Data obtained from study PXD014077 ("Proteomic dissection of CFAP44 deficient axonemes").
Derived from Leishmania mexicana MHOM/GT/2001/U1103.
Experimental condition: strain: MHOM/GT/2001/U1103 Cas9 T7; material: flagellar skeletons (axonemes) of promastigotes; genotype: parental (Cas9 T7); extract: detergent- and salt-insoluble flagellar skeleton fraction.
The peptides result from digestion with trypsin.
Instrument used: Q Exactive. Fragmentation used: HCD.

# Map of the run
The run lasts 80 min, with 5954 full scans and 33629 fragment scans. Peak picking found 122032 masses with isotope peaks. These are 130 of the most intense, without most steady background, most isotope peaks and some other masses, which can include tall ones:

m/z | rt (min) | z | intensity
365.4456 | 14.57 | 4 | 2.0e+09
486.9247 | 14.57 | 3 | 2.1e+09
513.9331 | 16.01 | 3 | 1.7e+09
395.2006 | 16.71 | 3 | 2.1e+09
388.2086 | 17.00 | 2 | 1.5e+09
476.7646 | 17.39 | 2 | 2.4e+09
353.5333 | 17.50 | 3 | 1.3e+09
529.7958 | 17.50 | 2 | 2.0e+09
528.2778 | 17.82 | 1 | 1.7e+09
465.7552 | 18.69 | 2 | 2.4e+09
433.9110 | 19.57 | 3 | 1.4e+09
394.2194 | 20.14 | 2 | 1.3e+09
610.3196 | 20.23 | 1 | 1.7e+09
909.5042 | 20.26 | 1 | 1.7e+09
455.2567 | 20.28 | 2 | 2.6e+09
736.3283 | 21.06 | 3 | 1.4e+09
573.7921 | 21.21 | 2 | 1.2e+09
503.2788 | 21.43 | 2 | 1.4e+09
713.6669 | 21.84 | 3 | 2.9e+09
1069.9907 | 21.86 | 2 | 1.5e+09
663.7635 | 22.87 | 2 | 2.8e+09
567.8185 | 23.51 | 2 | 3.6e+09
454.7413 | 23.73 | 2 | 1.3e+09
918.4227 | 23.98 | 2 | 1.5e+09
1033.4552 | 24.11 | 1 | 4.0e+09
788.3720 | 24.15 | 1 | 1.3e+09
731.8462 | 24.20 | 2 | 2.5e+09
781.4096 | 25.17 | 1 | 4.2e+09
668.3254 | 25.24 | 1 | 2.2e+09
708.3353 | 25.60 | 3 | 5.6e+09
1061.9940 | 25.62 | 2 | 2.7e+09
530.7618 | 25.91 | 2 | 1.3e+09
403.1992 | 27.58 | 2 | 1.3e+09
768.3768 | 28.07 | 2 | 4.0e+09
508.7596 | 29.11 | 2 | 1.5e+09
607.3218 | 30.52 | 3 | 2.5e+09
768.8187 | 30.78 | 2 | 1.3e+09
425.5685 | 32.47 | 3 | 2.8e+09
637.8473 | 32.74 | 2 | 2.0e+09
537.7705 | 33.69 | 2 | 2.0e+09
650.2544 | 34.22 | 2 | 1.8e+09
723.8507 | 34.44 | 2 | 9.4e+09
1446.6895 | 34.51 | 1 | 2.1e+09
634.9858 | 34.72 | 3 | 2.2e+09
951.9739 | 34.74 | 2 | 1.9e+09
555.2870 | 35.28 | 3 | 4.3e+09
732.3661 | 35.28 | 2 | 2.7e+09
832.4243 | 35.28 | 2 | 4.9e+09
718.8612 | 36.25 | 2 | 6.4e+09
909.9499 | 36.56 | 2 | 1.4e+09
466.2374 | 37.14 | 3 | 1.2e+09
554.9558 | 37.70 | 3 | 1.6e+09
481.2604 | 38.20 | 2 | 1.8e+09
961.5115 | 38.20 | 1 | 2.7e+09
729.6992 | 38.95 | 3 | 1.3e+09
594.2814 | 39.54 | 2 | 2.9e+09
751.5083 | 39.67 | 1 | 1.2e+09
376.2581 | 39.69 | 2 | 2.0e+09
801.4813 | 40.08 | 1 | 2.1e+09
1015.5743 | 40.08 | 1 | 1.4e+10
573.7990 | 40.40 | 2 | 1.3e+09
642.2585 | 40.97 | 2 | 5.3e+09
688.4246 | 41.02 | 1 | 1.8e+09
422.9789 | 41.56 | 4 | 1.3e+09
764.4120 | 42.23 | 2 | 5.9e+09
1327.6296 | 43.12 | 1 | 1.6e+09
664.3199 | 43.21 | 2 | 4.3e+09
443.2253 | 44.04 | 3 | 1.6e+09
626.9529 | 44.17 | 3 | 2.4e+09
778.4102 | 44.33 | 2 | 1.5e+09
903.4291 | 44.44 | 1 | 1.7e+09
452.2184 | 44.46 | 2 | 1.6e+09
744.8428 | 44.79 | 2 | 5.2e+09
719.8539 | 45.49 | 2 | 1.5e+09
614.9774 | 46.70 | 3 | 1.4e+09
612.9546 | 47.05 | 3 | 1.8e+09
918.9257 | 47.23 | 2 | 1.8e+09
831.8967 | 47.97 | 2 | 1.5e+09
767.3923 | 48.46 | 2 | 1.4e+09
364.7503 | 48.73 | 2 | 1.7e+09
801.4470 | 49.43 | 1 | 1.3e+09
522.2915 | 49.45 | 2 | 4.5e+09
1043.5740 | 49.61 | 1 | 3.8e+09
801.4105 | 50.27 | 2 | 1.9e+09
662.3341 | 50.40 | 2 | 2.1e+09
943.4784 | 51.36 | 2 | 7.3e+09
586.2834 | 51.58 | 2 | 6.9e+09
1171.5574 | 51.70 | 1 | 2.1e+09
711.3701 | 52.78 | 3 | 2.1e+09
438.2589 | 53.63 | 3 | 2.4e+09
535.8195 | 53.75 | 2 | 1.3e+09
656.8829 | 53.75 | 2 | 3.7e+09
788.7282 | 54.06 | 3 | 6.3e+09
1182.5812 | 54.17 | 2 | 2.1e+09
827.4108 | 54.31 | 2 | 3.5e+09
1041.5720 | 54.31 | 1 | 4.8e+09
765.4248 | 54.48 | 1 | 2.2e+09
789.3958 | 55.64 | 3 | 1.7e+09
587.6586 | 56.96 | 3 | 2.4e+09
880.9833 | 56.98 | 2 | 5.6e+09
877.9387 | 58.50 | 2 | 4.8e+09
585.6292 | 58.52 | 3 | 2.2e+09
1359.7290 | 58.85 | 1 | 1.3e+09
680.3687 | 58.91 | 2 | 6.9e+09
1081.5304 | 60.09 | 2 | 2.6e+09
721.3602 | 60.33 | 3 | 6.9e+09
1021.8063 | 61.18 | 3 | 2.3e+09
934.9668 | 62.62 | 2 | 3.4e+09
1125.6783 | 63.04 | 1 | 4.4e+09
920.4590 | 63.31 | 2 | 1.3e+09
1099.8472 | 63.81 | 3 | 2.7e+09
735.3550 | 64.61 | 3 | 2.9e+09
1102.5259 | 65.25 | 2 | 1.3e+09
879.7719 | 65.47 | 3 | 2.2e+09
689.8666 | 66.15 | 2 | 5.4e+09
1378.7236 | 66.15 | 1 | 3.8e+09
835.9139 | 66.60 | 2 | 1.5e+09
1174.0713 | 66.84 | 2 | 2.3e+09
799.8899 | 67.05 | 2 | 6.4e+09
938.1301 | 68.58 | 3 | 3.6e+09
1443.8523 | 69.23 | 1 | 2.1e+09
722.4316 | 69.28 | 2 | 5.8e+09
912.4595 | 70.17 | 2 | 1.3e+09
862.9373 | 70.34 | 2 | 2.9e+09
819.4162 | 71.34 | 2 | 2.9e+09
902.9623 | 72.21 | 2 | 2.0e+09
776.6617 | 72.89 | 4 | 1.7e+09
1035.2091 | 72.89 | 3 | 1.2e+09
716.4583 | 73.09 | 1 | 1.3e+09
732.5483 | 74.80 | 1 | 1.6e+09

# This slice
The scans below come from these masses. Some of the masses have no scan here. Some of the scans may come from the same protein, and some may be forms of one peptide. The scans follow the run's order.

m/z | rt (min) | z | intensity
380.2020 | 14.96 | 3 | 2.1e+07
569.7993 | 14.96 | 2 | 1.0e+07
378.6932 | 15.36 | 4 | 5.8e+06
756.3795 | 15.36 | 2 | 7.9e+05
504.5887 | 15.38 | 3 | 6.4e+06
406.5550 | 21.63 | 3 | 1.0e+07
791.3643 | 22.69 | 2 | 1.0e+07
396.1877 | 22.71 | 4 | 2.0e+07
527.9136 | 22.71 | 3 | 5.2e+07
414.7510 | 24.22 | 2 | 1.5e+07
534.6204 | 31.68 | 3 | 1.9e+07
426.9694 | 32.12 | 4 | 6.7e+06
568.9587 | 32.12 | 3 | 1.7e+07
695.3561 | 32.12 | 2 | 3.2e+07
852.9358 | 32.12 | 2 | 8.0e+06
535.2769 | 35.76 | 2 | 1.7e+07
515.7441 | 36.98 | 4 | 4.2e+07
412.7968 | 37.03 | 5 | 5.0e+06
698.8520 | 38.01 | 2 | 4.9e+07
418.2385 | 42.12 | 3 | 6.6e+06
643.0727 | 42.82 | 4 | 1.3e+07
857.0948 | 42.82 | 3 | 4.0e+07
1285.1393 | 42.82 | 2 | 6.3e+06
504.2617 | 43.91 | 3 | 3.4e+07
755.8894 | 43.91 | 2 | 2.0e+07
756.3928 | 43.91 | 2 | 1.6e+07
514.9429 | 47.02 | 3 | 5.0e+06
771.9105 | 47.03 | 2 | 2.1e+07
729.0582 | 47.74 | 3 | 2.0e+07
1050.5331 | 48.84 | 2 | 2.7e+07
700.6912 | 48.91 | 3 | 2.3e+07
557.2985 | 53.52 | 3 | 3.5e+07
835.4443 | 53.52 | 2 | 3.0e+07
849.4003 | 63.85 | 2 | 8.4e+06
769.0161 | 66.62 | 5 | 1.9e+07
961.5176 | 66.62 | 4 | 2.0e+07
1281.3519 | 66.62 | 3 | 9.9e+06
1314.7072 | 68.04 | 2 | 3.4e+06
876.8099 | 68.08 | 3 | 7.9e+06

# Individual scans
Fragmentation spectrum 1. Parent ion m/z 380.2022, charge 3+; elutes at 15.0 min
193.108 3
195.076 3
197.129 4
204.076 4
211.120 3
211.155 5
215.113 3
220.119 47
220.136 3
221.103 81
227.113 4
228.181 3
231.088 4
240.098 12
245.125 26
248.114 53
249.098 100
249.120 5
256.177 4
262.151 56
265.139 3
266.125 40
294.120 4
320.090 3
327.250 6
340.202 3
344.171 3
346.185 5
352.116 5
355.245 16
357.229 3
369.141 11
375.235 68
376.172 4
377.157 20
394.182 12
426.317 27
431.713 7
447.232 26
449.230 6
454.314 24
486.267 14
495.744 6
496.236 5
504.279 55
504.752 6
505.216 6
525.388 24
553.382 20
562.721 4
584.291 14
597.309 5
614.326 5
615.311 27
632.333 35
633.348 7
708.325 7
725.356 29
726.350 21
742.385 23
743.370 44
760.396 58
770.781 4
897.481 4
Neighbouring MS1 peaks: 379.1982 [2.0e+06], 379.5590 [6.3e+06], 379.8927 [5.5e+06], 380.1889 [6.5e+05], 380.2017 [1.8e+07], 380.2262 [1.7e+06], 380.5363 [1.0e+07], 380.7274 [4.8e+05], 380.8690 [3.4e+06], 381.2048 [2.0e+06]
Labelled peaks:
  245.125 y2-NH3
  262.151 y2
  357.229 y3-H2O
  375.235 y3
  394.182 QHQ internal
  449.230 y7^2
  486.267 y4-H2O
  504.279 y4
  504.752 y8-NH3^2
  614.326 y5-H2O
  615.311 y5-NH3
  632.333 y5
  742.385 y6-H2O
  743.370 y6-NH3
  760.396 y6
Likeliest peptide: LQHQQELSR
Reliability: 0.99
Not ruled out: -

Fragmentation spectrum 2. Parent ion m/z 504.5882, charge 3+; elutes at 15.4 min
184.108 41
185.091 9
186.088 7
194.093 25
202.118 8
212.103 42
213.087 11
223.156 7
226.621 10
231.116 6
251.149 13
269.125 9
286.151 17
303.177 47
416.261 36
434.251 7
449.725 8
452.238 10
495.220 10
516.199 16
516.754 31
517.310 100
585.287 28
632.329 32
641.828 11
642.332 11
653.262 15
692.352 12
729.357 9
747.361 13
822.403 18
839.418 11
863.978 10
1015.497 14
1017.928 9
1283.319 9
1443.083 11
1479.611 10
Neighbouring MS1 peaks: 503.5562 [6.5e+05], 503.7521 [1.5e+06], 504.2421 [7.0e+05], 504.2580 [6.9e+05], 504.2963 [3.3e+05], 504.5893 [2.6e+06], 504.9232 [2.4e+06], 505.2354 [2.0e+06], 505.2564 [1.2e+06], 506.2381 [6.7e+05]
Labelled peaks:
  202.118 a2
  212.103 b2-H2O
  213.087 b2-NH3
  223.156 IH-CO internal
  251.149 IH internal
  286.151 y2-NH3
  303.177 y2
  416.261 y3
  452.238 y7^2
  516.754 y8^2
  517.310 y4
  585.287 y9^2
  641.828 y10^2
  642.332 y10^2 13C
  692.352 y11^2
  729.357 y6-H2O
  747.361 y6
Likeliest peptide: QTIHERDDTIQR
Reliability: 0.99
Not ruled out: -

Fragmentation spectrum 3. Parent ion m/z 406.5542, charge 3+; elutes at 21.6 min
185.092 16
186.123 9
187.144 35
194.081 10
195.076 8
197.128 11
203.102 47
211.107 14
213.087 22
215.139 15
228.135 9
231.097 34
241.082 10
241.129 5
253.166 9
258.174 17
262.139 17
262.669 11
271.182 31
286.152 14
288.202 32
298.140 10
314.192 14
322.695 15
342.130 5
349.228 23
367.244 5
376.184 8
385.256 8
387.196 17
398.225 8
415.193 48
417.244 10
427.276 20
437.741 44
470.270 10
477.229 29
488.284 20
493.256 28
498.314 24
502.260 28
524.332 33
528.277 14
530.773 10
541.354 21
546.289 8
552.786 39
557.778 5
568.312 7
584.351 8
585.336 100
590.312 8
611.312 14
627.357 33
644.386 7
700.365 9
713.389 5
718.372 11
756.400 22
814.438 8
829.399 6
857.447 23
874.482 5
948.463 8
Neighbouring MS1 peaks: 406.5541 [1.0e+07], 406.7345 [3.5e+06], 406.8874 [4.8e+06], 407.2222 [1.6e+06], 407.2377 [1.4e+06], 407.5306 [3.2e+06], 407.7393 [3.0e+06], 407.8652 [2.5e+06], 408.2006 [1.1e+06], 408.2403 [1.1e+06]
Labelled peaks:
  187.144 a2
  197.128 b2-H2O
  215.139 b2
  258.174 y4^2
  314.192 y2-NH3
  322.695 y5^2
  427.276 y3-NH3
  437.741 y7^2
  470.270 EALR internal
  493.256 y8-H2O^2
  498.314 y4-NH3
  502.260 y8^2
  552.786 y9^2
  627.357 y5-NH3
  644.386 y5
  756.400 y6-NH3
  857.447 y7-NH3
  874.482 y7
Likeliest peptide: LTETEEALRR
Reliability: 0.99
Not ruled out: -

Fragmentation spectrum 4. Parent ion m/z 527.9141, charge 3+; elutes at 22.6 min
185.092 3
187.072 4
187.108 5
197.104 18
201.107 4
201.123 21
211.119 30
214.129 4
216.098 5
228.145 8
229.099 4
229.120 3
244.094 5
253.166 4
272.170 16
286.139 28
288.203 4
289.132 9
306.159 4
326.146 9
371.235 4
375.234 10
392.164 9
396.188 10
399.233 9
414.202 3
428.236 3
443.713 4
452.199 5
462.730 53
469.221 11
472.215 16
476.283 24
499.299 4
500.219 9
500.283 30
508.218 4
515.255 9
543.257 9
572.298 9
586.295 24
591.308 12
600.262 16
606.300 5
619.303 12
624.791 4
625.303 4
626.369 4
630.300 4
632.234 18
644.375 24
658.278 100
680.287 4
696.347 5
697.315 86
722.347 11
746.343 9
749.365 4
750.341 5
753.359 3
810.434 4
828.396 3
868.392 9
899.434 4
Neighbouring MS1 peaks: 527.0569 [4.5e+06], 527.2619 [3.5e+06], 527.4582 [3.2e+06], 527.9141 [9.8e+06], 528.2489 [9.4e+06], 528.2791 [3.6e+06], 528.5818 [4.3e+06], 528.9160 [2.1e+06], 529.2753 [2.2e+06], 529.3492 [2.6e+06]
Labelled peaks:
  187.072 AD internal
  197.104 b2-NH3
  201.107 PM-CO internal
  214.129 b2
  228.145 AR internal
  229.099 PM internal
  289.132 y2-NH3
  306.159 y2
  326.146 b3-NH3
  392.164 PMY internal
  452.199 y3-NH3
  462.730 y7^2
  469.221 y3
  472.215 b4
  515.255 a5
  543.257 b5
  600.262 y4
  658.278 b6
  680.287 y5-NH3
  697.315 y5
  868.392 b8-NH3
Likeliest peptide: GREEADARPMYMR
Reliability: 0.99
Not ruled out: -

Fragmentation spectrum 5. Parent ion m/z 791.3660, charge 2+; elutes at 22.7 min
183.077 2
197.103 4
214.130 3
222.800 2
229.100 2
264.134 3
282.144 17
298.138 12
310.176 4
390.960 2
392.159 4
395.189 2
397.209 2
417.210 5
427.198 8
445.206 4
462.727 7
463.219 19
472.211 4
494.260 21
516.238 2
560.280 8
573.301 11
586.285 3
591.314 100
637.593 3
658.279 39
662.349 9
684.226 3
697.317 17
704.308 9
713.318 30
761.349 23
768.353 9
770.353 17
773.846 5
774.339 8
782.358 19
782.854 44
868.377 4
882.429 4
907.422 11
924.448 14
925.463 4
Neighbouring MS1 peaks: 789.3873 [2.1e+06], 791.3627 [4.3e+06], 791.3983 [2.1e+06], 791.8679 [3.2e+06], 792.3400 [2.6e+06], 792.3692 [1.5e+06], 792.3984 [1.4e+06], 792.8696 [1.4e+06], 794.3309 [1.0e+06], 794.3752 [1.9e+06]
Same neutral mass as scan 4, in a different charge state and at about the same time. Shared peaks include scan 4's b2, b4, b6, y5 and y7^2.
Labelled peaks:
  197.103 b2-NH3
  214.130 b2
  462.727 y7^2
  472.211 b4
  658.279 b6
  697.317 y5
  704.308 b12^2
  782.358 precursor-H2O^2
  782.854 precursor-NH3^2
  868.377 b8-NH3
  907.422 y7-NH3
  924.448 y7
Likeliest peptide: GREEADARPMYMR
Reliability: 0.90
Not ruled out: -

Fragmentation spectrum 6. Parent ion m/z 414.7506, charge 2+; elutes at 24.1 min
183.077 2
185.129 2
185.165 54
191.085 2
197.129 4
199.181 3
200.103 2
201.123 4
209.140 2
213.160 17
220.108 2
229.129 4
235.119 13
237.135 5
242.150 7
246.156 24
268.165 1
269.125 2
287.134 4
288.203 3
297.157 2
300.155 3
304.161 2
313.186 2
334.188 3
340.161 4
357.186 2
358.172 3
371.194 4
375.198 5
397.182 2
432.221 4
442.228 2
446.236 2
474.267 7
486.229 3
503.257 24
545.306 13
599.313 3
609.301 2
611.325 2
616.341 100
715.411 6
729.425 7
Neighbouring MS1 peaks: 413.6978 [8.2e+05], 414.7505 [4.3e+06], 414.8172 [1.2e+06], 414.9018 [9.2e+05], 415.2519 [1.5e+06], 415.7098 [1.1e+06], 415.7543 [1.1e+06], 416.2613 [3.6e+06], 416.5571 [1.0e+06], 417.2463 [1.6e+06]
Labelled peaks:
  185.165 a2
  213.160 b2
  229.129 y2-NH3
  242.150 VAA internal
  246.156 y2
  300.155 AVE internal
  357.186 y3-H2O
  358.172 y3-NH3
  371.194 AAVE internal
  375.198 y3
  474.267 y4
  545.306 y5
  599.313 y6-NH3
  616.341 y6
  715.411 y7
Likeliest peptide: LVAAVEAR
Reliability: 0.99
Not ruled out: -

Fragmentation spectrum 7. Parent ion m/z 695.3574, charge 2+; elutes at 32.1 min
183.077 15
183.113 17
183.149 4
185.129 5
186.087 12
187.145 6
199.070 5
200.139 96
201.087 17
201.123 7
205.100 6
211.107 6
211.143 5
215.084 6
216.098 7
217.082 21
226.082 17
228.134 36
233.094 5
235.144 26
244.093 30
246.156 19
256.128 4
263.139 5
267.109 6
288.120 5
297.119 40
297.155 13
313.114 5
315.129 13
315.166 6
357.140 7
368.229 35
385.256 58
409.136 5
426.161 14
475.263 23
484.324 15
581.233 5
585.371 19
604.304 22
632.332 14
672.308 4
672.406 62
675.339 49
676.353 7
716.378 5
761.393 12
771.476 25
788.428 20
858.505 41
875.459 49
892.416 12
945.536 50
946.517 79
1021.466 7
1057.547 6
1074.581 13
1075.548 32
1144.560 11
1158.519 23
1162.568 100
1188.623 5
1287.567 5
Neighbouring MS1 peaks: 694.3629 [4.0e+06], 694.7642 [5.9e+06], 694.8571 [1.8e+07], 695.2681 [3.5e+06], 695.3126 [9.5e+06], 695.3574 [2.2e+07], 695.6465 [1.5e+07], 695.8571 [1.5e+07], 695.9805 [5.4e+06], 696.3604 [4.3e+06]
Labelled peaks:
  200.139 a2
  211.107 b2-NH3
  228.134 b2
  246.156 y2
  288.120 SEA internal
  297.155 b3-H2O
  315.166 b3
  475.263 y4
  604.304 y5
  675.339 y6
  788.428 y7
  875.459 y8
  1075.548 y10
  1144.560 b11
  1162.568 y11
Likeliest peptide: NISEASLAETQAR
Reliability: 0.90
Not ruled out: -
Looks chimeric with: EANESSVSTVPLR (2+), giving b2 201.087, b3 315.129, y3 385.256, y4 484.324, y5 585.371, y6 672.406, y7 771.476, y8 858.505, y9 945.536, y10 1074.581, y11 1188.623

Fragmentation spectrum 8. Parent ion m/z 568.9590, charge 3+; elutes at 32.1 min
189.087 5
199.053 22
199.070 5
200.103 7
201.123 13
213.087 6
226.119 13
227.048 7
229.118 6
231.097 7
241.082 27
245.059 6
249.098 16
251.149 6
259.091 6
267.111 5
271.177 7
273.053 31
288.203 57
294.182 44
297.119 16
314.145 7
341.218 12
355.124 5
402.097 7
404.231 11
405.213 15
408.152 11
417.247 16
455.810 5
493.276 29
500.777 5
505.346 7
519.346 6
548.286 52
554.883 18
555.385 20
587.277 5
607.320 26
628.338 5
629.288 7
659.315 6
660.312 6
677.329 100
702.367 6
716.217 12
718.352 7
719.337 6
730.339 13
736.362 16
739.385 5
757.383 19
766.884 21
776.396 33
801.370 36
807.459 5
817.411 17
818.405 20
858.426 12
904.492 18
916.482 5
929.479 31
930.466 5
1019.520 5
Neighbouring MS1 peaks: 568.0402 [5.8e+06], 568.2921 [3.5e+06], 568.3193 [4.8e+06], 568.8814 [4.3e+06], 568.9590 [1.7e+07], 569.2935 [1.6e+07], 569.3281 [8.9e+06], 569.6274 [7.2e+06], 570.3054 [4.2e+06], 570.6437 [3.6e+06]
Labelled peaks:
  201.123 VE-CO internal
  213.087 TE-H2O internal
  229.118 VE internal
  231.097 TE internal
  241.082 EE-H2O internal
  259.091 EE internal
  271.177 y2-NH3
  288.203 y2
  417.247 y3
  548.286 y4
  587.277 b5
  659.315 y5-H2O
  677.329 y5
  702.367 y11^2
  766.884 y12^2
  776.396 y6
  801.370 b7
  817.411 y13^2
  904.492 y7
  1019.520 y8
Likeliest peptide: ATEERVDKVEMELR
Reliability: 0.99
Not ruled out: -

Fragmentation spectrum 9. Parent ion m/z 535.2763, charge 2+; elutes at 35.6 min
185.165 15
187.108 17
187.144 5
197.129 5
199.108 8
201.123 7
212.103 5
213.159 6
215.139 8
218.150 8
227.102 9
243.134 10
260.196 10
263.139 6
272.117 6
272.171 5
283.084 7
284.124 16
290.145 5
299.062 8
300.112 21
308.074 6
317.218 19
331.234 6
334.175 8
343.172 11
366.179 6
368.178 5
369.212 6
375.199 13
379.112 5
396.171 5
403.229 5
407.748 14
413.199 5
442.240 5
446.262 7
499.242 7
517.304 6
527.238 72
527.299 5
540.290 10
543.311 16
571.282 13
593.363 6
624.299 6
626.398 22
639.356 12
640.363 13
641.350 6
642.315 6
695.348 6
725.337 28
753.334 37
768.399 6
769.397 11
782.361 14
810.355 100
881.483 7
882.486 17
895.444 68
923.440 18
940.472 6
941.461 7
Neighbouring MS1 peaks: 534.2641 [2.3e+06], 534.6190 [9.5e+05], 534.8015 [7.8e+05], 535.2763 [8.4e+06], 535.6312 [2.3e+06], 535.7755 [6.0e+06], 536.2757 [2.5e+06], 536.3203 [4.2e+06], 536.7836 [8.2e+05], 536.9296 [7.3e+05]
Labelled peaks:
  199.108 PE-CO internal
  212.103 NP internal
  227.102 PE internal
  260.196 y2
  272.117 a2
  283.084 b2-NH3
  284.124 PEG internal
  300.112 b2
  317.218 y3
  396.171 b3-NH3
  413.199 b3
  446.262 y4
  499.242 a4
  527.238 b4
  543.311 y5
  725.337 a6
  753.334 b6
  782.361 a7
  810.355 b7
  895.444 a8
  923.440 b8
Likeliest peptide: C(pyrocam)RINPEGLK
Reliability: 0.75
Not ruled out: -

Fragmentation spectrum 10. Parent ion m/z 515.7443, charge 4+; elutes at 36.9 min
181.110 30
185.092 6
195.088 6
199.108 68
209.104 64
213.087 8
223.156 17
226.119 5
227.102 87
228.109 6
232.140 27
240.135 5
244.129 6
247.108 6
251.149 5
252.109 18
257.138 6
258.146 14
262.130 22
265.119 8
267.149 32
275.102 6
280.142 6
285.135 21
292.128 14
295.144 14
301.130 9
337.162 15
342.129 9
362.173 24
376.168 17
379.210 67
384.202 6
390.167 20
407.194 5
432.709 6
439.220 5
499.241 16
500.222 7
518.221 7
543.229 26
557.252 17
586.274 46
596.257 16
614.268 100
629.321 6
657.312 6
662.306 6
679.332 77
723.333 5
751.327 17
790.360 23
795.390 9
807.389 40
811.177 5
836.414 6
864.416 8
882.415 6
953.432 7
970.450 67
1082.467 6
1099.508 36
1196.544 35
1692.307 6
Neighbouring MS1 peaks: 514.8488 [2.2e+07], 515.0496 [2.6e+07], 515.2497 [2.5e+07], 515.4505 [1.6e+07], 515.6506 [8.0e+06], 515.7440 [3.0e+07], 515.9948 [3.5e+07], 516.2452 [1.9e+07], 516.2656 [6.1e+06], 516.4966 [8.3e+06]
Labelled peaks:
  181.110 a2
  195.088 GH internal
  199.108 PE-CO internal
  209.104 b2
  223.156 HL-CO internal
  227.102 PE internal
  232.140 y2
  251.149 HL internal
  252.109 GGH internal
  257.138 HF-CO internal
  262.130 b3-H2O
  280.142 b3
  285.135 HF internal
  292.128 YQ internal
  301.130 YH internal
  337.162 b4
  376.168 b8^2
  379.210 y3
  390.167 PEY internal
  432.709 b9^2
  499.241 y4-NH3
  500.222 b5
  557.252 b6
  586.274 a7
  596.257 b7-H2O
  614.268 b7
  662.306 y5-NH3
  679.332 y5
  723.333 a8
  751.327 b8
  790.360 y6-NH3
  807.389 y6
  836.414 a9
  864.416 b9
  953.432 y7-NH3
  970.450 y7
  1082.467 y8-NH3
  1099.508 y8
  1196.544 y9
Likeliest peptide: HAAGYGGHLPEYQYHFGR
Reliability: 0.99
Not ruled out: -

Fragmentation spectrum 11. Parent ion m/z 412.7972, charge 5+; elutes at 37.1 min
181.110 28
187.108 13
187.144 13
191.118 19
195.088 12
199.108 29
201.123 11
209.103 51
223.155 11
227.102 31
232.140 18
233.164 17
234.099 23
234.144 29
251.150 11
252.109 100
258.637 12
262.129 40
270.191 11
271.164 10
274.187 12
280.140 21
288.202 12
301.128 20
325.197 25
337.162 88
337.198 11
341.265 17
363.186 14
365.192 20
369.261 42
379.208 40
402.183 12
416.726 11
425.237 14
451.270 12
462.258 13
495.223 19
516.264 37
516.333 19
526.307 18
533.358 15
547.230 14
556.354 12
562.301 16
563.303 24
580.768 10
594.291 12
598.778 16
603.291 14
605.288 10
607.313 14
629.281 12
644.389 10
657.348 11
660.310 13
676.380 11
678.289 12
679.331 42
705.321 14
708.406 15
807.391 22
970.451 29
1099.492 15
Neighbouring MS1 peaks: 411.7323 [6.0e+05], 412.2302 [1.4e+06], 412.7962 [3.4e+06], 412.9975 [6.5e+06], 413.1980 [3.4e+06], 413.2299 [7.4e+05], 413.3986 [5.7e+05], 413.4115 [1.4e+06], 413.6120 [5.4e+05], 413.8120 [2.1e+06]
The same neutral mass as scan 10, at another charge and at about the same time. The peaks in common include that scan's b3, b4, y2, y3, y5, y6, y7 and y8.
Labelled peaks:
  181.110 a2
  209.103 b2
  232.140 y2
  252.109 GGH internal
  258.637 y4^2
  262.129 b3-H2O
  280.140 b3
  337.162 b4
  365.192 GGHL internal
  379.208 y3
  516.264 y4
  598.778 y9^2
  629.281 b17^3
  679.331 y5
  807.391 y6
  970.451 y7
  1099.492 y8
Likeliest peptide: HAAGYGGHLPEYQYHFGR
Reliability: 0.99
Not ruled out: -

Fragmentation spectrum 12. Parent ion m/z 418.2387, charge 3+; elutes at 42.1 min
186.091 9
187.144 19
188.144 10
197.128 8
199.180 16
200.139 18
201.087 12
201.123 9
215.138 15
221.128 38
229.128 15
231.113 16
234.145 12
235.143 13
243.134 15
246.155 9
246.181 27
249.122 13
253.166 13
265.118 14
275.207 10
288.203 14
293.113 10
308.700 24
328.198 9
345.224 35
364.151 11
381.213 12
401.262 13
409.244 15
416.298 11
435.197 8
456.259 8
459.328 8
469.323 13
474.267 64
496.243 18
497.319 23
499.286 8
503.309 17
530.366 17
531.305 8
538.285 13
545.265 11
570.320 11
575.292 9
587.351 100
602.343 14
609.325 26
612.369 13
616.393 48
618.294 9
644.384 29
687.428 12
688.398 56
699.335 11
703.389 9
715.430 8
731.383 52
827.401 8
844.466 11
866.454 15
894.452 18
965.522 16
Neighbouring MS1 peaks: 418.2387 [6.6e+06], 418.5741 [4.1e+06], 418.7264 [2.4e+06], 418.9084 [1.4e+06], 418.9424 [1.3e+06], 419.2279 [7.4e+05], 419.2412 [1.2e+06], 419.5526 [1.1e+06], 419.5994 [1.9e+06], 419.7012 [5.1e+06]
Labelled peaks:
  199.180 a2
  246.181 y2
  409.244 y3
  469.323 a5
  497.319 b5
  538.285 y4
  570.320 y10^2
  609.325 y5
  616.393 a6
  644.384 b6
  687.428 a7
  715.430 b7
  844.466 b8
Likeliest peptide: LLRGGFAEYVK
Reliability: 0.99
Not ruled out: -
Looks chimeric with: KIDAALIAAIKK (3+), giving y2 275.207, y4 459.328, b5 499.286, y5 530.366, b6 612.369

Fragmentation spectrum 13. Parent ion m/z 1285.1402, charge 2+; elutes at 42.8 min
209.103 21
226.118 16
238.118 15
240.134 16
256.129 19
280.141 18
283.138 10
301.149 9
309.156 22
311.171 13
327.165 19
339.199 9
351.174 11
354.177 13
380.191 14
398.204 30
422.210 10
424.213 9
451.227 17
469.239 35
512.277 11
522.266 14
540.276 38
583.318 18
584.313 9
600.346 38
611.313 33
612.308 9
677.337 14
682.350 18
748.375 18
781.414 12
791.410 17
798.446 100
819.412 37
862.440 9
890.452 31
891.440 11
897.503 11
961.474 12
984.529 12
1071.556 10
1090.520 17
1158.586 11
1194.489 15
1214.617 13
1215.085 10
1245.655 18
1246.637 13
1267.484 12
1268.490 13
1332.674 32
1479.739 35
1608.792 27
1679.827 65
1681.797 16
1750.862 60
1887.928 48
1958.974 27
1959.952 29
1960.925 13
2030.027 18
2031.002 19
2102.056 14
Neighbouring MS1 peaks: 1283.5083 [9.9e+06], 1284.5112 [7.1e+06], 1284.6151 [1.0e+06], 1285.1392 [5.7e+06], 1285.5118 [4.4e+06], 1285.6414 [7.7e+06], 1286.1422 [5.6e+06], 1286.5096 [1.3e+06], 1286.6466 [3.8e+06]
Labelled peaks:
  209.103 AH internal
  226.118 PQ internal
  238.118 PAS-H2O internal
  240.134 b3
  256.129 PAS internal
  280.141 AAH internal
  301.149 ASAA internal
  309.156 TPQ-H2O internal
  311.171 b4
  327.165 TPQ internal
  380.191 b5-H2O
  398.204 b5
  451.227 b6-H2O
  469.239 b6
  522.266 b7-H2O
  540.276 b7
  583.318 y5-NH3
  600.346 y5
  611.313 b8
  682.350 b9
  781.414 y7-NH3
  791.410 a10
  798.446 y7
  819.412 b10
  890.452 b11
  897.503 y8
  961.474 b12
  984.529 y9
  1090.520 b13
  1245.655 y12
  1332.674 y13
  1479.739 y14
  1608.792 y15
  1679.827 y16
  1750.862 y17
  1887.928 y18
  1958.974 y19
  2030.027 y20
Likeliest peptide: AAPASAAAAHAAEFSSSSSVPTPQISR
Reliability: 0.99
Not ruled out: -

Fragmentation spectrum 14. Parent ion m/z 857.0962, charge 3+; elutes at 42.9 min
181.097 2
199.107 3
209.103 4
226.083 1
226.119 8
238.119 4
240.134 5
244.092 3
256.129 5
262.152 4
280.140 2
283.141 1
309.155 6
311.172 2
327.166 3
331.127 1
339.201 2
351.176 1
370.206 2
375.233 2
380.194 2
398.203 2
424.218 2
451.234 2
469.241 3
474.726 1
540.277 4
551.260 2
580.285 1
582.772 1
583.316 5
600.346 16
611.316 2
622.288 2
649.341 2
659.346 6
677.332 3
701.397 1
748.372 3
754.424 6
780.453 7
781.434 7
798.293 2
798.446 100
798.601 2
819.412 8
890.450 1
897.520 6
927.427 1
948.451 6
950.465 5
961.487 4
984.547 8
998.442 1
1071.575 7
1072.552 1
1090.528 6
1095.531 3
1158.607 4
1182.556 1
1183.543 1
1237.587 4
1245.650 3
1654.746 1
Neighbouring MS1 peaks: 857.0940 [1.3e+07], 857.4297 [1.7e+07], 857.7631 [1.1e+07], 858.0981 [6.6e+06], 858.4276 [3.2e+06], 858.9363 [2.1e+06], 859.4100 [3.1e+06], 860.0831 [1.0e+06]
The same neutral mass as scan 13, at another charge and at about the same time. The peaks in common include that scan's b11, b12, b13, y5, y7, y8, y9 and y12.
Labelled peaks:
  181.097 PT-H2O internal
  199.107 PT internal
  209.103 AH internal
  226.119 PQ internal
  238.119 PAS-H2O internal
  240.134 b3
  256.129 PAS internal
  262.152 y2
  280.140 AAH internal
  309.155 TPQ-H2O internal
  311.172 b4
  327.166 TPQ internal
  339.201 PQI internal
  351.176 AAAH internal
  370.206 a5
  375.233 y3
  380.194 b5-H2O
  398.203 b5
  424.218 PTPQ internal
  451.234 b6-H2O
  469.241 b6
  540.277 b7
  583.316 y5-NH3
  600.346 y5
  611.316 b8
  701.397 y6
  798.446 y7
  819.412 b10
  890.450 b11
  897.520 y8
  961.487 b12
  984.547 y9
  1071.575 y10
  1090.528 b13
  1158.607 y11
  1237.587 b14
  1245.650 y12
  1654.746 b19-H2O
Likeliest peptide: AAPASAAAAHAAEFSSSSSVPTPQISR
Reliability: 0.99
Not ruled out: -

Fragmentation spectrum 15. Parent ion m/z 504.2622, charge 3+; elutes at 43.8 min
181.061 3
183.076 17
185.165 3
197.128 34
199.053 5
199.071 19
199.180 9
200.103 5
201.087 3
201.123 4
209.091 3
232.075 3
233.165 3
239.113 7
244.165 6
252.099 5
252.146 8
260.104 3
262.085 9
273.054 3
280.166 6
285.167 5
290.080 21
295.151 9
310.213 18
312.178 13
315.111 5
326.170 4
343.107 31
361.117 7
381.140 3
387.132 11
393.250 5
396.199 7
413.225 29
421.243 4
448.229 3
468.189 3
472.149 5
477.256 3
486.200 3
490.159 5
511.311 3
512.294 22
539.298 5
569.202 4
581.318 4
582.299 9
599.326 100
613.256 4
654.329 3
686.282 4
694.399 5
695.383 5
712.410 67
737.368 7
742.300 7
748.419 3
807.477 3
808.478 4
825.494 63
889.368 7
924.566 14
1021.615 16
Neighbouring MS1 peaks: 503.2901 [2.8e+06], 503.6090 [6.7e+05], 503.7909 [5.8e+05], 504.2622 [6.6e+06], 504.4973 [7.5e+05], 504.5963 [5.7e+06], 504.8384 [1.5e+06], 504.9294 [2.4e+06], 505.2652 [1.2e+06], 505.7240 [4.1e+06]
Labelled peaks:
  183.076 b2-H2O
  197.128 PV internal
  201.087 b2
  201.123 LS internal
  232.075 AC(cam) internal
  239.113 TH internal
  262.085 C(cam)E-CO internal
  290.080 C(cam)E internal
  295.151 y2-NH3
  310.213 PVL internal
  312.178 y2
  326.170 EPV internal
  343.107 b3-H2O
  361.117 b3
  387.132 C(cam)EP internal
  396.199 y3-NH3
  413.225 y3
  472.149 b4-H2O
  486.200 C(cam)EPV internal
  490.159 b4
  511.311 y9^2
  512.294 y4
  569.202 b5-H2O
  581.318 y5-H2O
  582.299 y5-NH3
  599.326 y5
  686.282 b6
  694.399 y6-H2O
  695.383 y6-NH3
  712.410 y6
  807.477 y7-H2O
  825.494 y7
  924.566 y8
  1021.615 y9
Likeliest peptide: EAC(cam)EPVLLSVTHR
Reliability: 0.99
Not ruled out: -

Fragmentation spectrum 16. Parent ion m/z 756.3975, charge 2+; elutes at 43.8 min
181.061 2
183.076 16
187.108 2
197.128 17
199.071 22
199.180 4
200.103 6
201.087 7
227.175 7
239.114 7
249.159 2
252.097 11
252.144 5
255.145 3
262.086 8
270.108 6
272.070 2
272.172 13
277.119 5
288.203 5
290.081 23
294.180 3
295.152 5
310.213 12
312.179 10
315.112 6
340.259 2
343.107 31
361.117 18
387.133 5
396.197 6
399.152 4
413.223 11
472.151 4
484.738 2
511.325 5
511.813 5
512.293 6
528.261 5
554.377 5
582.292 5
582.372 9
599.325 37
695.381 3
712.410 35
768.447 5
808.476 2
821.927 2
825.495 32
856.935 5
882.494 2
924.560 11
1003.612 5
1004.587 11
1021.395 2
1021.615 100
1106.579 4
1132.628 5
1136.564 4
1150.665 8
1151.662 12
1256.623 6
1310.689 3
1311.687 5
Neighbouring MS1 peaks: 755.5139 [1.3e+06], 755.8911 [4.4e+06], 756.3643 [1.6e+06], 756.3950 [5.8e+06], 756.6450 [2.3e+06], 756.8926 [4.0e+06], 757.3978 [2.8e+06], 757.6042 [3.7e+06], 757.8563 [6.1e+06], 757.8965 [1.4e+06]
Labelled peaks:
  183.076 b2-H2O
  187.108 SV internal
  197.128 PV internal
  199.180 LL-CO internal
  201.087 b2
  227.175 LL internal
  239.114 TH internal
  262.086 C(cam)E-CO internal
  272.070 C(cam)E-H2O internal
  290.081 C(cam)E internal
  295.152 y2-NH3
  310.213 PVL internal
  312.179 y2
  343.107 b3-H2O
  361.117 b3
  387.133 C(cam)EP internal
  396.197 y3-NH3
  413.223 y3
  472.151 b4-H2O
  512.293 y4
  599.325 y5
  695.381 y6-NH3
  712.410 y6
  825.495 y7
  924.560 y8
  1003.612 y9-H2O
  1004.587 y9-NH3
  1021.615 y9
  1150.665 y10
  1151.662 y10 13C
  1310.689 y11
  1311.687 y11 13C
Likeliest peptide: EAC(cam)EPVLLSVTHR isolated at M+1
Reliability: 0.90
Not ruled out: -

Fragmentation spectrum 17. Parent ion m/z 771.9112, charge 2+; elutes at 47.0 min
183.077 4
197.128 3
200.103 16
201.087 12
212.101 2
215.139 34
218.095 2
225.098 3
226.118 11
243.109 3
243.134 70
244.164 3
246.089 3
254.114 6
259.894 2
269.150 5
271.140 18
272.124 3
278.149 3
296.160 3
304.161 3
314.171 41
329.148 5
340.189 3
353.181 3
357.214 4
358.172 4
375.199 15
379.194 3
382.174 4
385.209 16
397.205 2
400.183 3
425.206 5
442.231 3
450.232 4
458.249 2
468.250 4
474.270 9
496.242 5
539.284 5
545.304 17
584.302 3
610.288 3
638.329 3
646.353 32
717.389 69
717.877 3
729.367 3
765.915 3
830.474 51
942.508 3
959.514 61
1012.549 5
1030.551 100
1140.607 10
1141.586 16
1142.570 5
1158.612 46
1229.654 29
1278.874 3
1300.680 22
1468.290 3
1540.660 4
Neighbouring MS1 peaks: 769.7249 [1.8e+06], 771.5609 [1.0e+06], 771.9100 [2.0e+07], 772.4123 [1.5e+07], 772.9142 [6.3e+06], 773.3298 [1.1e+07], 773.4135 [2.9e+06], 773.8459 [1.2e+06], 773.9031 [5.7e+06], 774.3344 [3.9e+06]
Labelled peaks:
  183.077 EA-H2O internal
  200.103 AQ internal
  201.087 EA internal
  215.139 a2
  243.134 b2
  254.114 EAA-H2O internal
  271.140 AAQ internal
  272.124 EAA internal
  296.160 b3-H2O
  304.161 y2
  314.171 b3
  329.148 QAE internal
  357.214 a4
  358.172 y3-NH3
  375.199 y3
  385.209 b4
  400.183 EAAQ internal
  442.231 QAEL internal
  474.270 y4
  496.242 b5-NH3
  545.304 y5
  584.302 b6
  646.353 y6
  717.389 y7
  830.474 y8
  959.514 y9
  1012.549 y10-H2O
  1030.551 y10
  1140.607 y11-H2O
  1141.586 y11-NH3
  1158.612 y11
  1229.654 y12
  1300.680 y13
Likeliest peptide: LEAAQAELATAVAER
Reliability: 0.99
Not ruled out: -

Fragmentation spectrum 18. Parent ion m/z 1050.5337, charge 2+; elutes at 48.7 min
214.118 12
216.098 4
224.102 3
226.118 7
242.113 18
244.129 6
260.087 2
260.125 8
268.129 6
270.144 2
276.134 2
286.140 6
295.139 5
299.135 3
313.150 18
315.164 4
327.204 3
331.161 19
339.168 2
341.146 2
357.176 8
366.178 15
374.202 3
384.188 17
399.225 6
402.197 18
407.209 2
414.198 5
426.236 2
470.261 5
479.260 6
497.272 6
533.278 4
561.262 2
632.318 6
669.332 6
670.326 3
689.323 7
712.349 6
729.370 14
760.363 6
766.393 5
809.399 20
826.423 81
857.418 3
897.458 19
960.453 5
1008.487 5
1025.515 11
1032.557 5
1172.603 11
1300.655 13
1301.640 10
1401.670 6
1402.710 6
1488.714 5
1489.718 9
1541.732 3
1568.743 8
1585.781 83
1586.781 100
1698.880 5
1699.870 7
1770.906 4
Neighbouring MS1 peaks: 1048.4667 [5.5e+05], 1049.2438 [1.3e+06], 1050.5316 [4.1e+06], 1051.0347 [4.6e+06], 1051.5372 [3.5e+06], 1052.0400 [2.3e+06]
Labelled peaks:
  214.118 AAA internal
  226.118 PQ internal
  242.113 b3-H2O
  244.129 TAA internal
  260.125 b3
  268.129 PST-H2O internal
  276.134 FQ internal
  286.140 PST internal
  313.150 b4-H2O
  315.164 TAAA internal
  327.204 AAAL internal
  331.161 b4
  374.202 a5
  384.188 b5-H2O
  399.225 LPST internal
  402.197 b5
  407.209 y3
  414.198 PSTGA internal
  497.272 b6-H2O
  561.262 PSTGAF internal
  632.318 y5
  712.349 y6-NH3
  729.370 y6
  809.399 y7-NH3
  826.423 y7
  897.458 y8
  1008.487 y9-NH3
  1025.515 y9
  1172.603 y10
  1300.655 y12
  1401.670 y13
  1488.714 y14
  1489.718 y14 13C
  1568.743 y15-NH3
  1585.781 y15
  1586.781 y15 13C
  1698.880 y16
  1699.870 y16 13C
Likeliest peptide: STAAALPSTGAFQAPPPQTMR
Reliability: 0.99
Not ruled out: -

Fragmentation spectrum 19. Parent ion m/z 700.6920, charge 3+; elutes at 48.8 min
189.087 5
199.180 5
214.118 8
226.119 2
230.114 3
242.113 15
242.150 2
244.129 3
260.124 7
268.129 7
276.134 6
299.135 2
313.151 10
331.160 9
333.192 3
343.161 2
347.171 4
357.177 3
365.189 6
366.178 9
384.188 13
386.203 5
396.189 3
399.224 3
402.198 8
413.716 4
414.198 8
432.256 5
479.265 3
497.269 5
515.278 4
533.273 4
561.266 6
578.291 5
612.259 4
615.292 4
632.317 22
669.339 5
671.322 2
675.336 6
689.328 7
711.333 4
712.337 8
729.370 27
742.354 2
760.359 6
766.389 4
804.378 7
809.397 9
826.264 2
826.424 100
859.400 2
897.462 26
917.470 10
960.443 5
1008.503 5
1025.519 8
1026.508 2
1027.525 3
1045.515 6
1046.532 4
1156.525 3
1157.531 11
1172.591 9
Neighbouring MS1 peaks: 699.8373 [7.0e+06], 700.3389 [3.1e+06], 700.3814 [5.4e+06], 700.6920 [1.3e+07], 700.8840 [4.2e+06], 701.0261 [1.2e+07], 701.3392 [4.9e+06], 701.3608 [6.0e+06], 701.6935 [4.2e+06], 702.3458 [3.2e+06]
The same neutral mass as scan 18, at another charge and at about the same time. Shared peaks include that scan's b4, b5, y5, y6, y7, y8, y9 and y10.
Labelled peaks:
  189.087 b2
  214.118 AAA internal
  226.119 PQ internal
  230.114 QT internal
  242.113 b3-H2O
  244.129 TAA internal
  260.124 b3
  276.134 FQ internal
  313.151 b4-H2O
  331.160 b4
  343.161 PSTG internal
  347.171 AFQ internal
  365.189 y6^2
  384.188 b5-H2O
  399.224 LPST internal
  402.198 b5
  413.716 y7^2
  414.198 PSTGA internal
  497.269 b6-H2O
  515.278 b6
  561.266 PSTGAF internal
  615.292 y5-NH3
  632.317 y5
  729.370 y6
  809.397 y7-NH3
  826.424 y7
  897.462 y8
  1025.519 y9
  1172.591 y10
Likeliest peptide: STAAALPSTGAFQAPPPQTMR
Reliability: 0.99
Not ruled out: -

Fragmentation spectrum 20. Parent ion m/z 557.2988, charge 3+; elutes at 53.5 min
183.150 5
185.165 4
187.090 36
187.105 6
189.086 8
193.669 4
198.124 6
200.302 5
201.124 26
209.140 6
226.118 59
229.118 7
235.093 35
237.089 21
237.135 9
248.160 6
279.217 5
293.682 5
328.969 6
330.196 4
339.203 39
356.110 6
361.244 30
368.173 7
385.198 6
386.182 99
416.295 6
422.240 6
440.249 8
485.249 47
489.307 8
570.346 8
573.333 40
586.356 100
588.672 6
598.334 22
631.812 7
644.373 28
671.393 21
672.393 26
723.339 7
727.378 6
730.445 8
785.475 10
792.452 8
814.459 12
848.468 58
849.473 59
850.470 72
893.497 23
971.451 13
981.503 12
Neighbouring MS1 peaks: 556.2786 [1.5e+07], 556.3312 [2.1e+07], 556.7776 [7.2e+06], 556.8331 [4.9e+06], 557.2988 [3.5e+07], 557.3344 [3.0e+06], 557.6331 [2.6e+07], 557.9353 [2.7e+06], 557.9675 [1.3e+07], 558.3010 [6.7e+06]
Labelled peaks:
  248.160 y2
  293.682 y5^2
  339.203 LPQ internal
  361.244 y3
  368.173 b3-H2O
  386.182 b3
  440.249 PQLT internal
  485.249 b4
  489.307 y4
  586.356 y5
  598.334 b5
  727.378 b6
  814.459 y7
  971.451 b8
Likeliest peptide: TFHVIEEDLPQLTK
Reliability: 0.99
Not ruled out: -

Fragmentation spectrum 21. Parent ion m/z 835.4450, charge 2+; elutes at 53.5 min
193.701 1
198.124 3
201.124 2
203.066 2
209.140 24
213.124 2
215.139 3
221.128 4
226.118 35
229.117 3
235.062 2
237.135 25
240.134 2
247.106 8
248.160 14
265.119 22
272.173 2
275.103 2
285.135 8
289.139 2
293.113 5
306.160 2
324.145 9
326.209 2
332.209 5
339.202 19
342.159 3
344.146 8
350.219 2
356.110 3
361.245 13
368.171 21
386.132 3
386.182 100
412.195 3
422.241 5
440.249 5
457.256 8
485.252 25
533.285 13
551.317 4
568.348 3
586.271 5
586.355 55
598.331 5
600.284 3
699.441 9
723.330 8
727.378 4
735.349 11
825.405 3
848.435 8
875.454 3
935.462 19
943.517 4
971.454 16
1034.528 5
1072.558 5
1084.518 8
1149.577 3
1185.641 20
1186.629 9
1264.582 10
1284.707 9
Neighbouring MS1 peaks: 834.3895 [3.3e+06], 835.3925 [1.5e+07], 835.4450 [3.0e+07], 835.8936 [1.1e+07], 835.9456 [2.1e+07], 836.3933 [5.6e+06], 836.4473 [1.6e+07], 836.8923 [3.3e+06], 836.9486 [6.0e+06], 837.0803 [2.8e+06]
The same neutral mass as scan 20, in a different charge state and at about the same time. Recurring here: that scan's b3, b4, b5, b6, b8, y2, y3 and y5.
Labelled peaks:
  198.124 PQ-CO internal
  201.124 DL-CO internal
  209.140 HV-CO internal
  215.139 LT internal
  221.128 a2
  226.118 PQ internal
  229.117 DL internal
  237.135 HV internal
  248.160 y2
  285.135 FH internal
  339.202 LPQ internal
  350.219 HVI internal
  361.245 y3
  368.171 b3-H2O
  386.182 b3
  440.249 PQLT internal
  457.256 a4
  485.252 b4
  568.348 y5-H2O
  586.355 y5
  598.331 b5
  699.441 y6
  727.378 b6
  943.517 y8
  971.454 b8
  1072.558 y9
  1084.518 b9
  1185.641 y10
  1284.707 y11
Likeliest peptide: TFHVIEEDLPQLTK
Reliability: 0.99
Not ruled out: -

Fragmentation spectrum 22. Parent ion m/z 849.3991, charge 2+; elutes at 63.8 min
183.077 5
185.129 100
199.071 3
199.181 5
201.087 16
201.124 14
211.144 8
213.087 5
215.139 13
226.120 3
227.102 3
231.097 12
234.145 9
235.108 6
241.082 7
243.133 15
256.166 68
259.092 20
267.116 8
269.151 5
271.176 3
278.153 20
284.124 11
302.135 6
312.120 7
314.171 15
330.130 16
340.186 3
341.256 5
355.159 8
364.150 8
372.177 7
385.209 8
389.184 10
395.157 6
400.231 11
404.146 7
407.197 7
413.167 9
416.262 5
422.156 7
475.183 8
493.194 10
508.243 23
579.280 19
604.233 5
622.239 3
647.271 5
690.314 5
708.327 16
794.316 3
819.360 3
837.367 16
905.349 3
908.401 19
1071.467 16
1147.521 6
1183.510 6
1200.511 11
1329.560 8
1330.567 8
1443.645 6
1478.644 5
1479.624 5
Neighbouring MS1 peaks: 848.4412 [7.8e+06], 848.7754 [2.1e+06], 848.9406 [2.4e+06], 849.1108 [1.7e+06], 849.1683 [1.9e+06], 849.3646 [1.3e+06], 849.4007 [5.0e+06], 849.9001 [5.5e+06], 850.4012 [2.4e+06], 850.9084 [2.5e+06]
Labelled peaks:
  183.077 AE-H2O internal
  185.129 b2
  201.087 AE internal
  213.087 TE-H2O internal
  215.139 LE-CO internal
  231.097 TE internal
  235.108 YA internal
  241.082 EE-H2O internal
  243.133 LE internal
  256.166 b3
  259.092 EE internal
  278.153 y2
  284.124 EAT-H2O internal
  302.135 EAT internal
  312.120 AEE-H2O internal
  314.171 ALE internal
  330.130 AEE internal
  364.150 EYA internal
  372.177 LEE internal
  389.184 y3-H2O
  404.146 EEY-H2O internal
  407.197 y3
  422.156 EEY internal
  493.194 EEYA internal
  508.243 y4
  579.280 y5
  690.314 y6-H2O
  708.327 y6
  819.360 y7-H2O
  837.367 y7
  908.401 y8
  1071.467 y9
  1200.511 y10
  1329.560 y11
  1330.567 y11 13C
Likeliest peptide: ALALEEYAEEATEMK
Reliability: 0.99
Not ruled out: -

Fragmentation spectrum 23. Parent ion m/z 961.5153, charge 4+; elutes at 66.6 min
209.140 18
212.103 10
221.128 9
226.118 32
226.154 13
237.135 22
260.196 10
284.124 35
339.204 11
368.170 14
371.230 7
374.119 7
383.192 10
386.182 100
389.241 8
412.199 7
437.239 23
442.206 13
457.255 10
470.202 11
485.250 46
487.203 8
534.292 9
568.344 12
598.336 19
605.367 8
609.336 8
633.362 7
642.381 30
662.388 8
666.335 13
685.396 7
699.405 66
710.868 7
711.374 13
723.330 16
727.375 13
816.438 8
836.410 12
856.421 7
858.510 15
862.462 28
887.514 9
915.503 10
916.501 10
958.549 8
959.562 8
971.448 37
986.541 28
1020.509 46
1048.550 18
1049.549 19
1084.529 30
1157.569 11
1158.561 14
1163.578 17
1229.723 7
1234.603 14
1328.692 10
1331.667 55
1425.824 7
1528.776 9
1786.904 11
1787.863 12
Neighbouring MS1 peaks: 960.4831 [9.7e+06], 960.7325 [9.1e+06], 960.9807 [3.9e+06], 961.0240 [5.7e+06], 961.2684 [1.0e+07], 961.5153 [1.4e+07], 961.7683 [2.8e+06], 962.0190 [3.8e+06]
Labelled peaks:
  209.140 HV-CO internal
  212.103 GPG internal
  221.128 a2
  226.118 PQ internal
  226.154 KP internal
  237.135 HV internal
  260.196 y2
  284.124 PAD internal
  339.204 LPQ internal
  368.170 b3-H2O
  371.230 y3-H2O
  374.119 EED internal
  383.192 VPAD internal
  386.182 b3
  389.241 y3
  437.239 PPLE internal
  457.255 a4
  470.202 PADW internal
  485.250 b4
  487.203 IEED internal
  534.292 PPLEP internal
  568.344 PQLTK internal
  598.336 b5
  633.362 PPLEPV internal
  642.381 y6
  662.388 PKPPLE internal
  666.335 y12^2
  699.405 y7
  727.375 b6
  856.421 b7
  862.462 y8
  971.448 b8
  1048.550 y9
  1049.549 y9 13C
  1084.529 b9
  1163.578 y10
  1234.603 y11
  1331.667 y12
Likeliest peptide: TFHVIEEDLPQLTKPKPPLEPVPADWYGPGVELK isolated at M+3
Reliability: 0.90
Not ruled out: -

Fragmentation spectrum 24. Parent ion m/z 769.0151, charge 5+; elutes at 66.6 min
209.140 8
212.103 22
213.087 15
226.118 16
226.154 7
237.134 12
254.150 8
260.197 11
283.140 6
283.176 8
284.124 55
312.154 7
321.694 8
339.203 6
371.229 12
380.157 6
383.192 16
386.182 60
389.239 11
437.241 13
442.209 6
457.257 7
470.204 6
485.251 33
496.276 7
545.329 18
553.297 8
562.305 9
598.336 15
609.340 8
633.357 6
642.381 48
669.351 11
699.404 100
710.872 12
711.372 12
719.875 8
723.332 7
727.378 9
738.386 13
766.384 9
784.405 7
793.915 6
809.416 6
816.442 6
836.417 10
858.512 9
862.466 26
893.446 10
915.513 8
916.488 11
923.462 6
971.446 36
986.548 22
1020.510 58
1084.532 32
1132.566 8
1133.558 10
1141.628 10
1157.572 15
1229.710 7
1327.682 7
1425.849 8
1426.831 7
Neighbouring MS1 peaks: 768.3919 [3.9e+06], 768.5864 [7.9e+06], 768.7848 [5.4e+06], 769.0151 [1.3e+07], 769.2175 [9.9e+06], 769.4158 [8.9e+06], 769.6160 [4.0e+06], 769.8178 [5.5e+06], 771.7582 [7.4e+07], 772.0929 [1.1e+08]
Labelled peaks:
  209.140 HV-CO internal
  212.103 GPG internal
  226.118 PQ internal
  226.154 KP internal
  237.134 HV internal
  254.150 PGV internal
  260.197 y2
  284.124 PAD internal
  321.694 y6^2
  339.203 LPQ internal
  371.229 y3-H2O
  383.192 VPAD internal
  386.182 b3
  389.239 y3
  437.241 PPLE internal
  457.257 a4
  470.204 PADW internal
  485.251 b4
  496.276 PGVEL internal
  545.329 y5
  598.336 b5
  633.357 PPLEPV internal
  642.381 y6
  699.404 y7
  727.378 b6
  862.466 y8
  971.446 b8
  1084.532 b9
Likeliest peptide: TFHVIEEDLPQLTKPKPPLEPVPADWYGPGVELK isolated at M+1
Reliability: 0.90
Not ruled out: -

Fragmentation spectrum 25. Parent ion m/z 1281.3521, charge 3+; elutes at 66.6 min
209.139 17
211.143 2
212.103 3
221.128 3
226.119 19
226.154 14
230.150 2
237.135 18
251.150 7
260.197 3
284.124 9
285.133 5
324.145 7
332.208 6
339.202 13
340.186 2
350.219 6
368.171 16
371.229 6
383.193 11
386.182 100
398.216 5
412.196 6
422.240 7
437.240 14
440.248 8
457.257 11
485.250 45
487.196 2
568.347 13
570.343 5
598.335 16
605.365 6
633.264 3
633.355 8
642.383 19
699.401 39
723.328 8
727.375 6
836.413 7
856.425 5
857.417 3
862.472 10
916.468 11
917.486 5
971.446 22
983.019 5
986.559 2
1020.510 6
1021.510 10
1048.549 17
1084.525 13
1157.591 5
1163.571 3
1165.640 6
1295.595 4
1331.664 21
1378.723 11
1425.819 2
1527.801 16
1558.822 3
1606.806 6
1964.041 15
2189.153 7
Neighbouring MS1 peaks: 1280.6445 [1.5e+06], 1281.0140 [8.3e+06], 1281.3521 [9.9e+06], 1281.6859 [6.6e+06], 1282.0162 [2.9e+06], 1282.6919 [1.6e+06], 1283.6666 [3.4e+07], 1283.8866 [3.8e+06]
Labelled peaks:
  209.139 HV-CO internal
  211.143 LP internal
  212.103 GPG internal
  221.128 a2
  226.119 PQ internal
  226.154 KP internal
  230.150 TK internal
  237.135 HV internal
  260.197 y2
  284.124 PAD internal
  285.133 FH internal
  339.202 LPQ internal
  340.186 PLE internal
  350.219 HVI internal
  368.171 b3-H2O
  371.229 y3-H2O
  383.193 VPAD internal
  386.182 b3
  437.240 PPLE internal
  440.248 PQLT internal
  457.257 a4
  485.250 b4
  568.347 PQLTK internal
  570.343 a5
  598.335 b5
  633.264 PADWY internal
  642.383 y6
  699.401 y7
  727.375 b6
  856.425 b7
  862.472 y8
  971.446 b8
  1048.549 y9
  1084.525 b9
  1163.571 y10
  1331.664 y12
  1527.801 y14
  1964.041 y18
  2189.153 y20
Likeliest peptide: TFHVIEEDLPQLTKPKPPLEPVPADWYGPGVELK isolated at M+2
Reliability: 0.98
Not ruled out: -

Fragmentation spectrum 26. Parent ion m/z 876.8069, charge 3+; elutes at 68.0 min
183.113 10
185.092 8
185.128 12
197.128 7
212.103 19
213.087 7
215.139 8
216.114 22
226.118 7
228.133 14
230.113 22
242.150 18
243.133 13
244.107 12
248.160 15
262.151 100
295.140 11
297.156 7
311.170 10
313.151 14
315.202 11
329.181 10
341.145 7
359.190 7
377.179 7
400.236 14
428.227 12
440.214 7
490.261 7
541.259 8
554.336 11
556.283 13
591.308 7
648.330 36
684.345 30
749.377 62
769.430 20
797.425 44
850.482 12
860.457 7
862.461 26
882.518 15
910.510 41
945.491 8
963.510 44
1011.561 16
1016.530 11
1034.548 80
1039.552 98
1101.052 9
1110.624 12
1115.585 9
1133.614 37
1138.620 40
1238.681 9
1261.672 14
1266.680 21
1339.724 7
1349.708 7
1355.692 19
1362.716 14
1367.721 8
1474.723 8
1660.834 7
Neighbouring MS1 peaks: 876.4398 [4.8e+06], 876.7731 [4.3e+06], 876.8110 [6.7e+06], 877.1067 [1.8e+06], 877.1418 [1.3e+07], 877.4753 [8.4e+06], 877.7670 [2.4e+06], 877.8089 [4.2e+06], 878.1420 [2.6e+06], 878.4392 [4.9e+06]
Labelled peaks:
  197.128 TL-H2O internal
  212.103 QT-H2O internal
  215.139 TL internal
  228.133 VQ internal
  230.113 QT internal
  242.150 QL internal
  243.133 LE internal
  262.151 y2
  311.170 VQT-H2O internal
  329.181 VQT internal
  377.179 y3
  428.227 b4
  490.261 y4
  556.283 b5
  591.308 y5
  648.330 y6
  684.345 b6
  749.377 y7
  769.430 a7
  797.425 b7
  862.461 y8
  882.518 a8
  910.510 b8
  945.491 y9-H2O
  963.510 y9
  1011.561 a9
  1016.530 y10-H2O
  1034.548 y10
  1039.552 b9
  1110.624 a10
  1133.614 y11
  1138.620 b10
  1238.681 a11
  1261.672 y12
  1266.680 b11
  1339.724 a12
  1349.708 b12-H2O
  1362.716 y13
  1367.721 b12
Likeliest peptide: ARAEQQLLEVQTQVATLTGTLDSR
Reliability: 0.99
Not ruled out: -

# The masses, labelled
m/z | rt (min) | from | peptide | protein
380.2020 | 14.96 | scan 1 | LQHQQELSR | Basal body component (E9AX64)
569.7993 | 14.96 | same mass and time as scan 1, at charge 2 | LQHQQELSR | Basal body component (E9AX64)
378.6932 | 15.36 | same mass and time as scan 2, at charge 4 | QTIHERDDTIQR | Basal body component (E9AX64)
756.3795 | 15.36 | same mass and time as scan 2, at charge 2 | QTIHERDDTIQR | Basal body component (E9AX64)
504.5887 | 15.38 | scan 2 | QTIHERDDTIQR | Basal body component (E9AX64)
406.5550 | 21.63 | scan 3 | LTETEEALRR | Basal body component (E9AX64)
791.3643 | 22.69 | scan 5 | GREEADARPMYMR | Uncharacterized protein (E9AXD7)
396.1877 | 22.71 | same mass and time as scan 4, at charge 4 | GREEADARPMYMR | Uncharacterized protein (E9AXD7)
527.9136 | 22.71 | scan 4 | GREEADARPMYMR | Uncharacterized protein (E9AXD7)
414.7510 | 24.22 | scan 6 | LVAAVEAR | Basal body component (E9AX64)
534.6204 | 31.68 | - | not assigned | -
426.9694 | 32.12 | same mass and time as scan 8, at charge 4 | ATEERVDKVEMELR | Basal body component (E9AX64)
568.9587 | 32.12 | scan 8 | ATEERVDKVEMELR | Basal body component (E9AX64)
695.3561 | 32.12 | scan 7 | NISEASLAETQAR | Basal body component (E9AX64)
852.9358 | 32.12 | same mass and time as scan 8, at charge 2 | ATEERVDKVEMELR | Basal body component (E9AX64)
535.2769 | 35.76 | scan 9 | C(pyrocam)RINPEGLK (uncertain) | Uncharacterized protein (E9AXD7), if the peptide is right
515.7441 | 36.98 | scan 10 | HAAGYGGHLPEYQYHFGR | Uncharacterized protein (E9AXD7)
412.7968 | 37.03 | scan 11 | HAAGYGGHLPEYQYHFGR | Uncharacterized protein (E9AXD7)
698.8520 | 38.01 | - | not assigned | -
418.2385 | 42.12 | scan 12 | LLRGGFAEYVK | Uncharacterized protein (E9AXD7)
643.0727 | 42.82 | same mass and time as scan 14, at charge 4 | AAPASAAAAHAAEFSSSSSVPTPQISR | Uncharacterized protein (E9AXD7)
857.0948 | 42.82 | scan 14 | AAPASAAAAHAAEFSSSSSVPTPQISR | Uncharacterized protein (E9AXD7)
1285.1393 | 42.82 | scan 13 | AAPASAAAAHAAEFSSSSSVPTPQISR | Uncharacterized protein (E9AXD7)
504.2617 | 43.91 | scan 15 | EAC(cam)EPVLLSVTHR | Uncharacterized protein (E9AXD7)
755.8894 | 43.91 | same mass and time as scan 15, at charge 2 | EAC(cam)EPVLLSVTHR | Uncharacterized protein (E9AXD7)
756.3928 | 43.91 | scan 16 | EAC(cam)EPVLLSVTHR isolated at M+1 | Uncharacterized protein (E9AXD7)
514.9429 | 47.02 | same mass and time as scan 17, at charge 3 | LEAAQAELATAVAER | Basal body component (E9AX64)
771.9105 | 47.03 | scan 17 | LEAAQAELATAVAER | Basal body component (E9AX64)
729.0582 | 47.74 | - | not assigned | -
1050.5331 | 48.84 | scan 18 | STAAALPSTGAFQAPPPQTMR | Uncharacterized protein (E9AXD7)
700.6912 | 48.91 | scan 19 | STAAALPSTGAFQAPPPQTMR | Uncharacterized protein (E9AXD7)
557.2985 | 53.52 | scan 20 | TFHVIEEDLPQLTK | Uncharacterized protein (E9AXD7)
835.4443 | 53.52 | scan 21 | TFHVIEEDLPQLTK | Uncharacterized protein (E9AXD7)
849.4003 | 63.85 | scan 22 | ALALEEYAEEATEMK | Basal body component (E9AX64)
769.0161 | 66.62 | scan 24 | TFHVIEEDLPQLTKPKPPLEPVPADWYGPGVELK isolated at M+1 | Uncharacterized protein (E9AXD7)
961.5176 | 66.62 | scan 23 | TFHVIEEDLPQLTKPKPPLEPVPADWYGPGVELK isolated at M+3 | Uncharacterized protein (E9AXD7)
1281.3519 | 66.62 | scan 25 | TFHVIEEDLPQLTKPKPPLEPVPADWYGPGVELK isolated at M+2 | Uncharacterized protein (E9AXD7)
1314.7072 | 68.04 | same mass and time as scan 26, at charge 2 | ARAEQQLLEVQTQVATLTGTLDSR | Basal body component (E9AX64)
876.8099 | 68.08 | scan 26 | ARAEQQLLEVQTQVATLTGTLDSR | Basal body component (E9AX64)

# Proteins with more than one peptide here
- Scans 1, 2, 3, 6, 7, 8, 17, 22 and 26: 9 peptides of Basal body component (LMXM_24_2180, E9AX64). These scans cover residues 681-694, 751-762, 788-796, 828-851, 936-945, 1019-1033, 1254-1261, 1307-1321 and 1378-1390 of its 1438 residues.
- Scans 4, 5, 10, 11, 12, 13, 14, 15, 16, 18, 19, 20, 21, 23, 24 and 25: 8 peptides of Uncharacterized protein (LMXM_25_0600, E9AXD7). These scans cover residues 18-41, 59-106 and 339-403 of its 415 residues. Scan 9 may belong here too.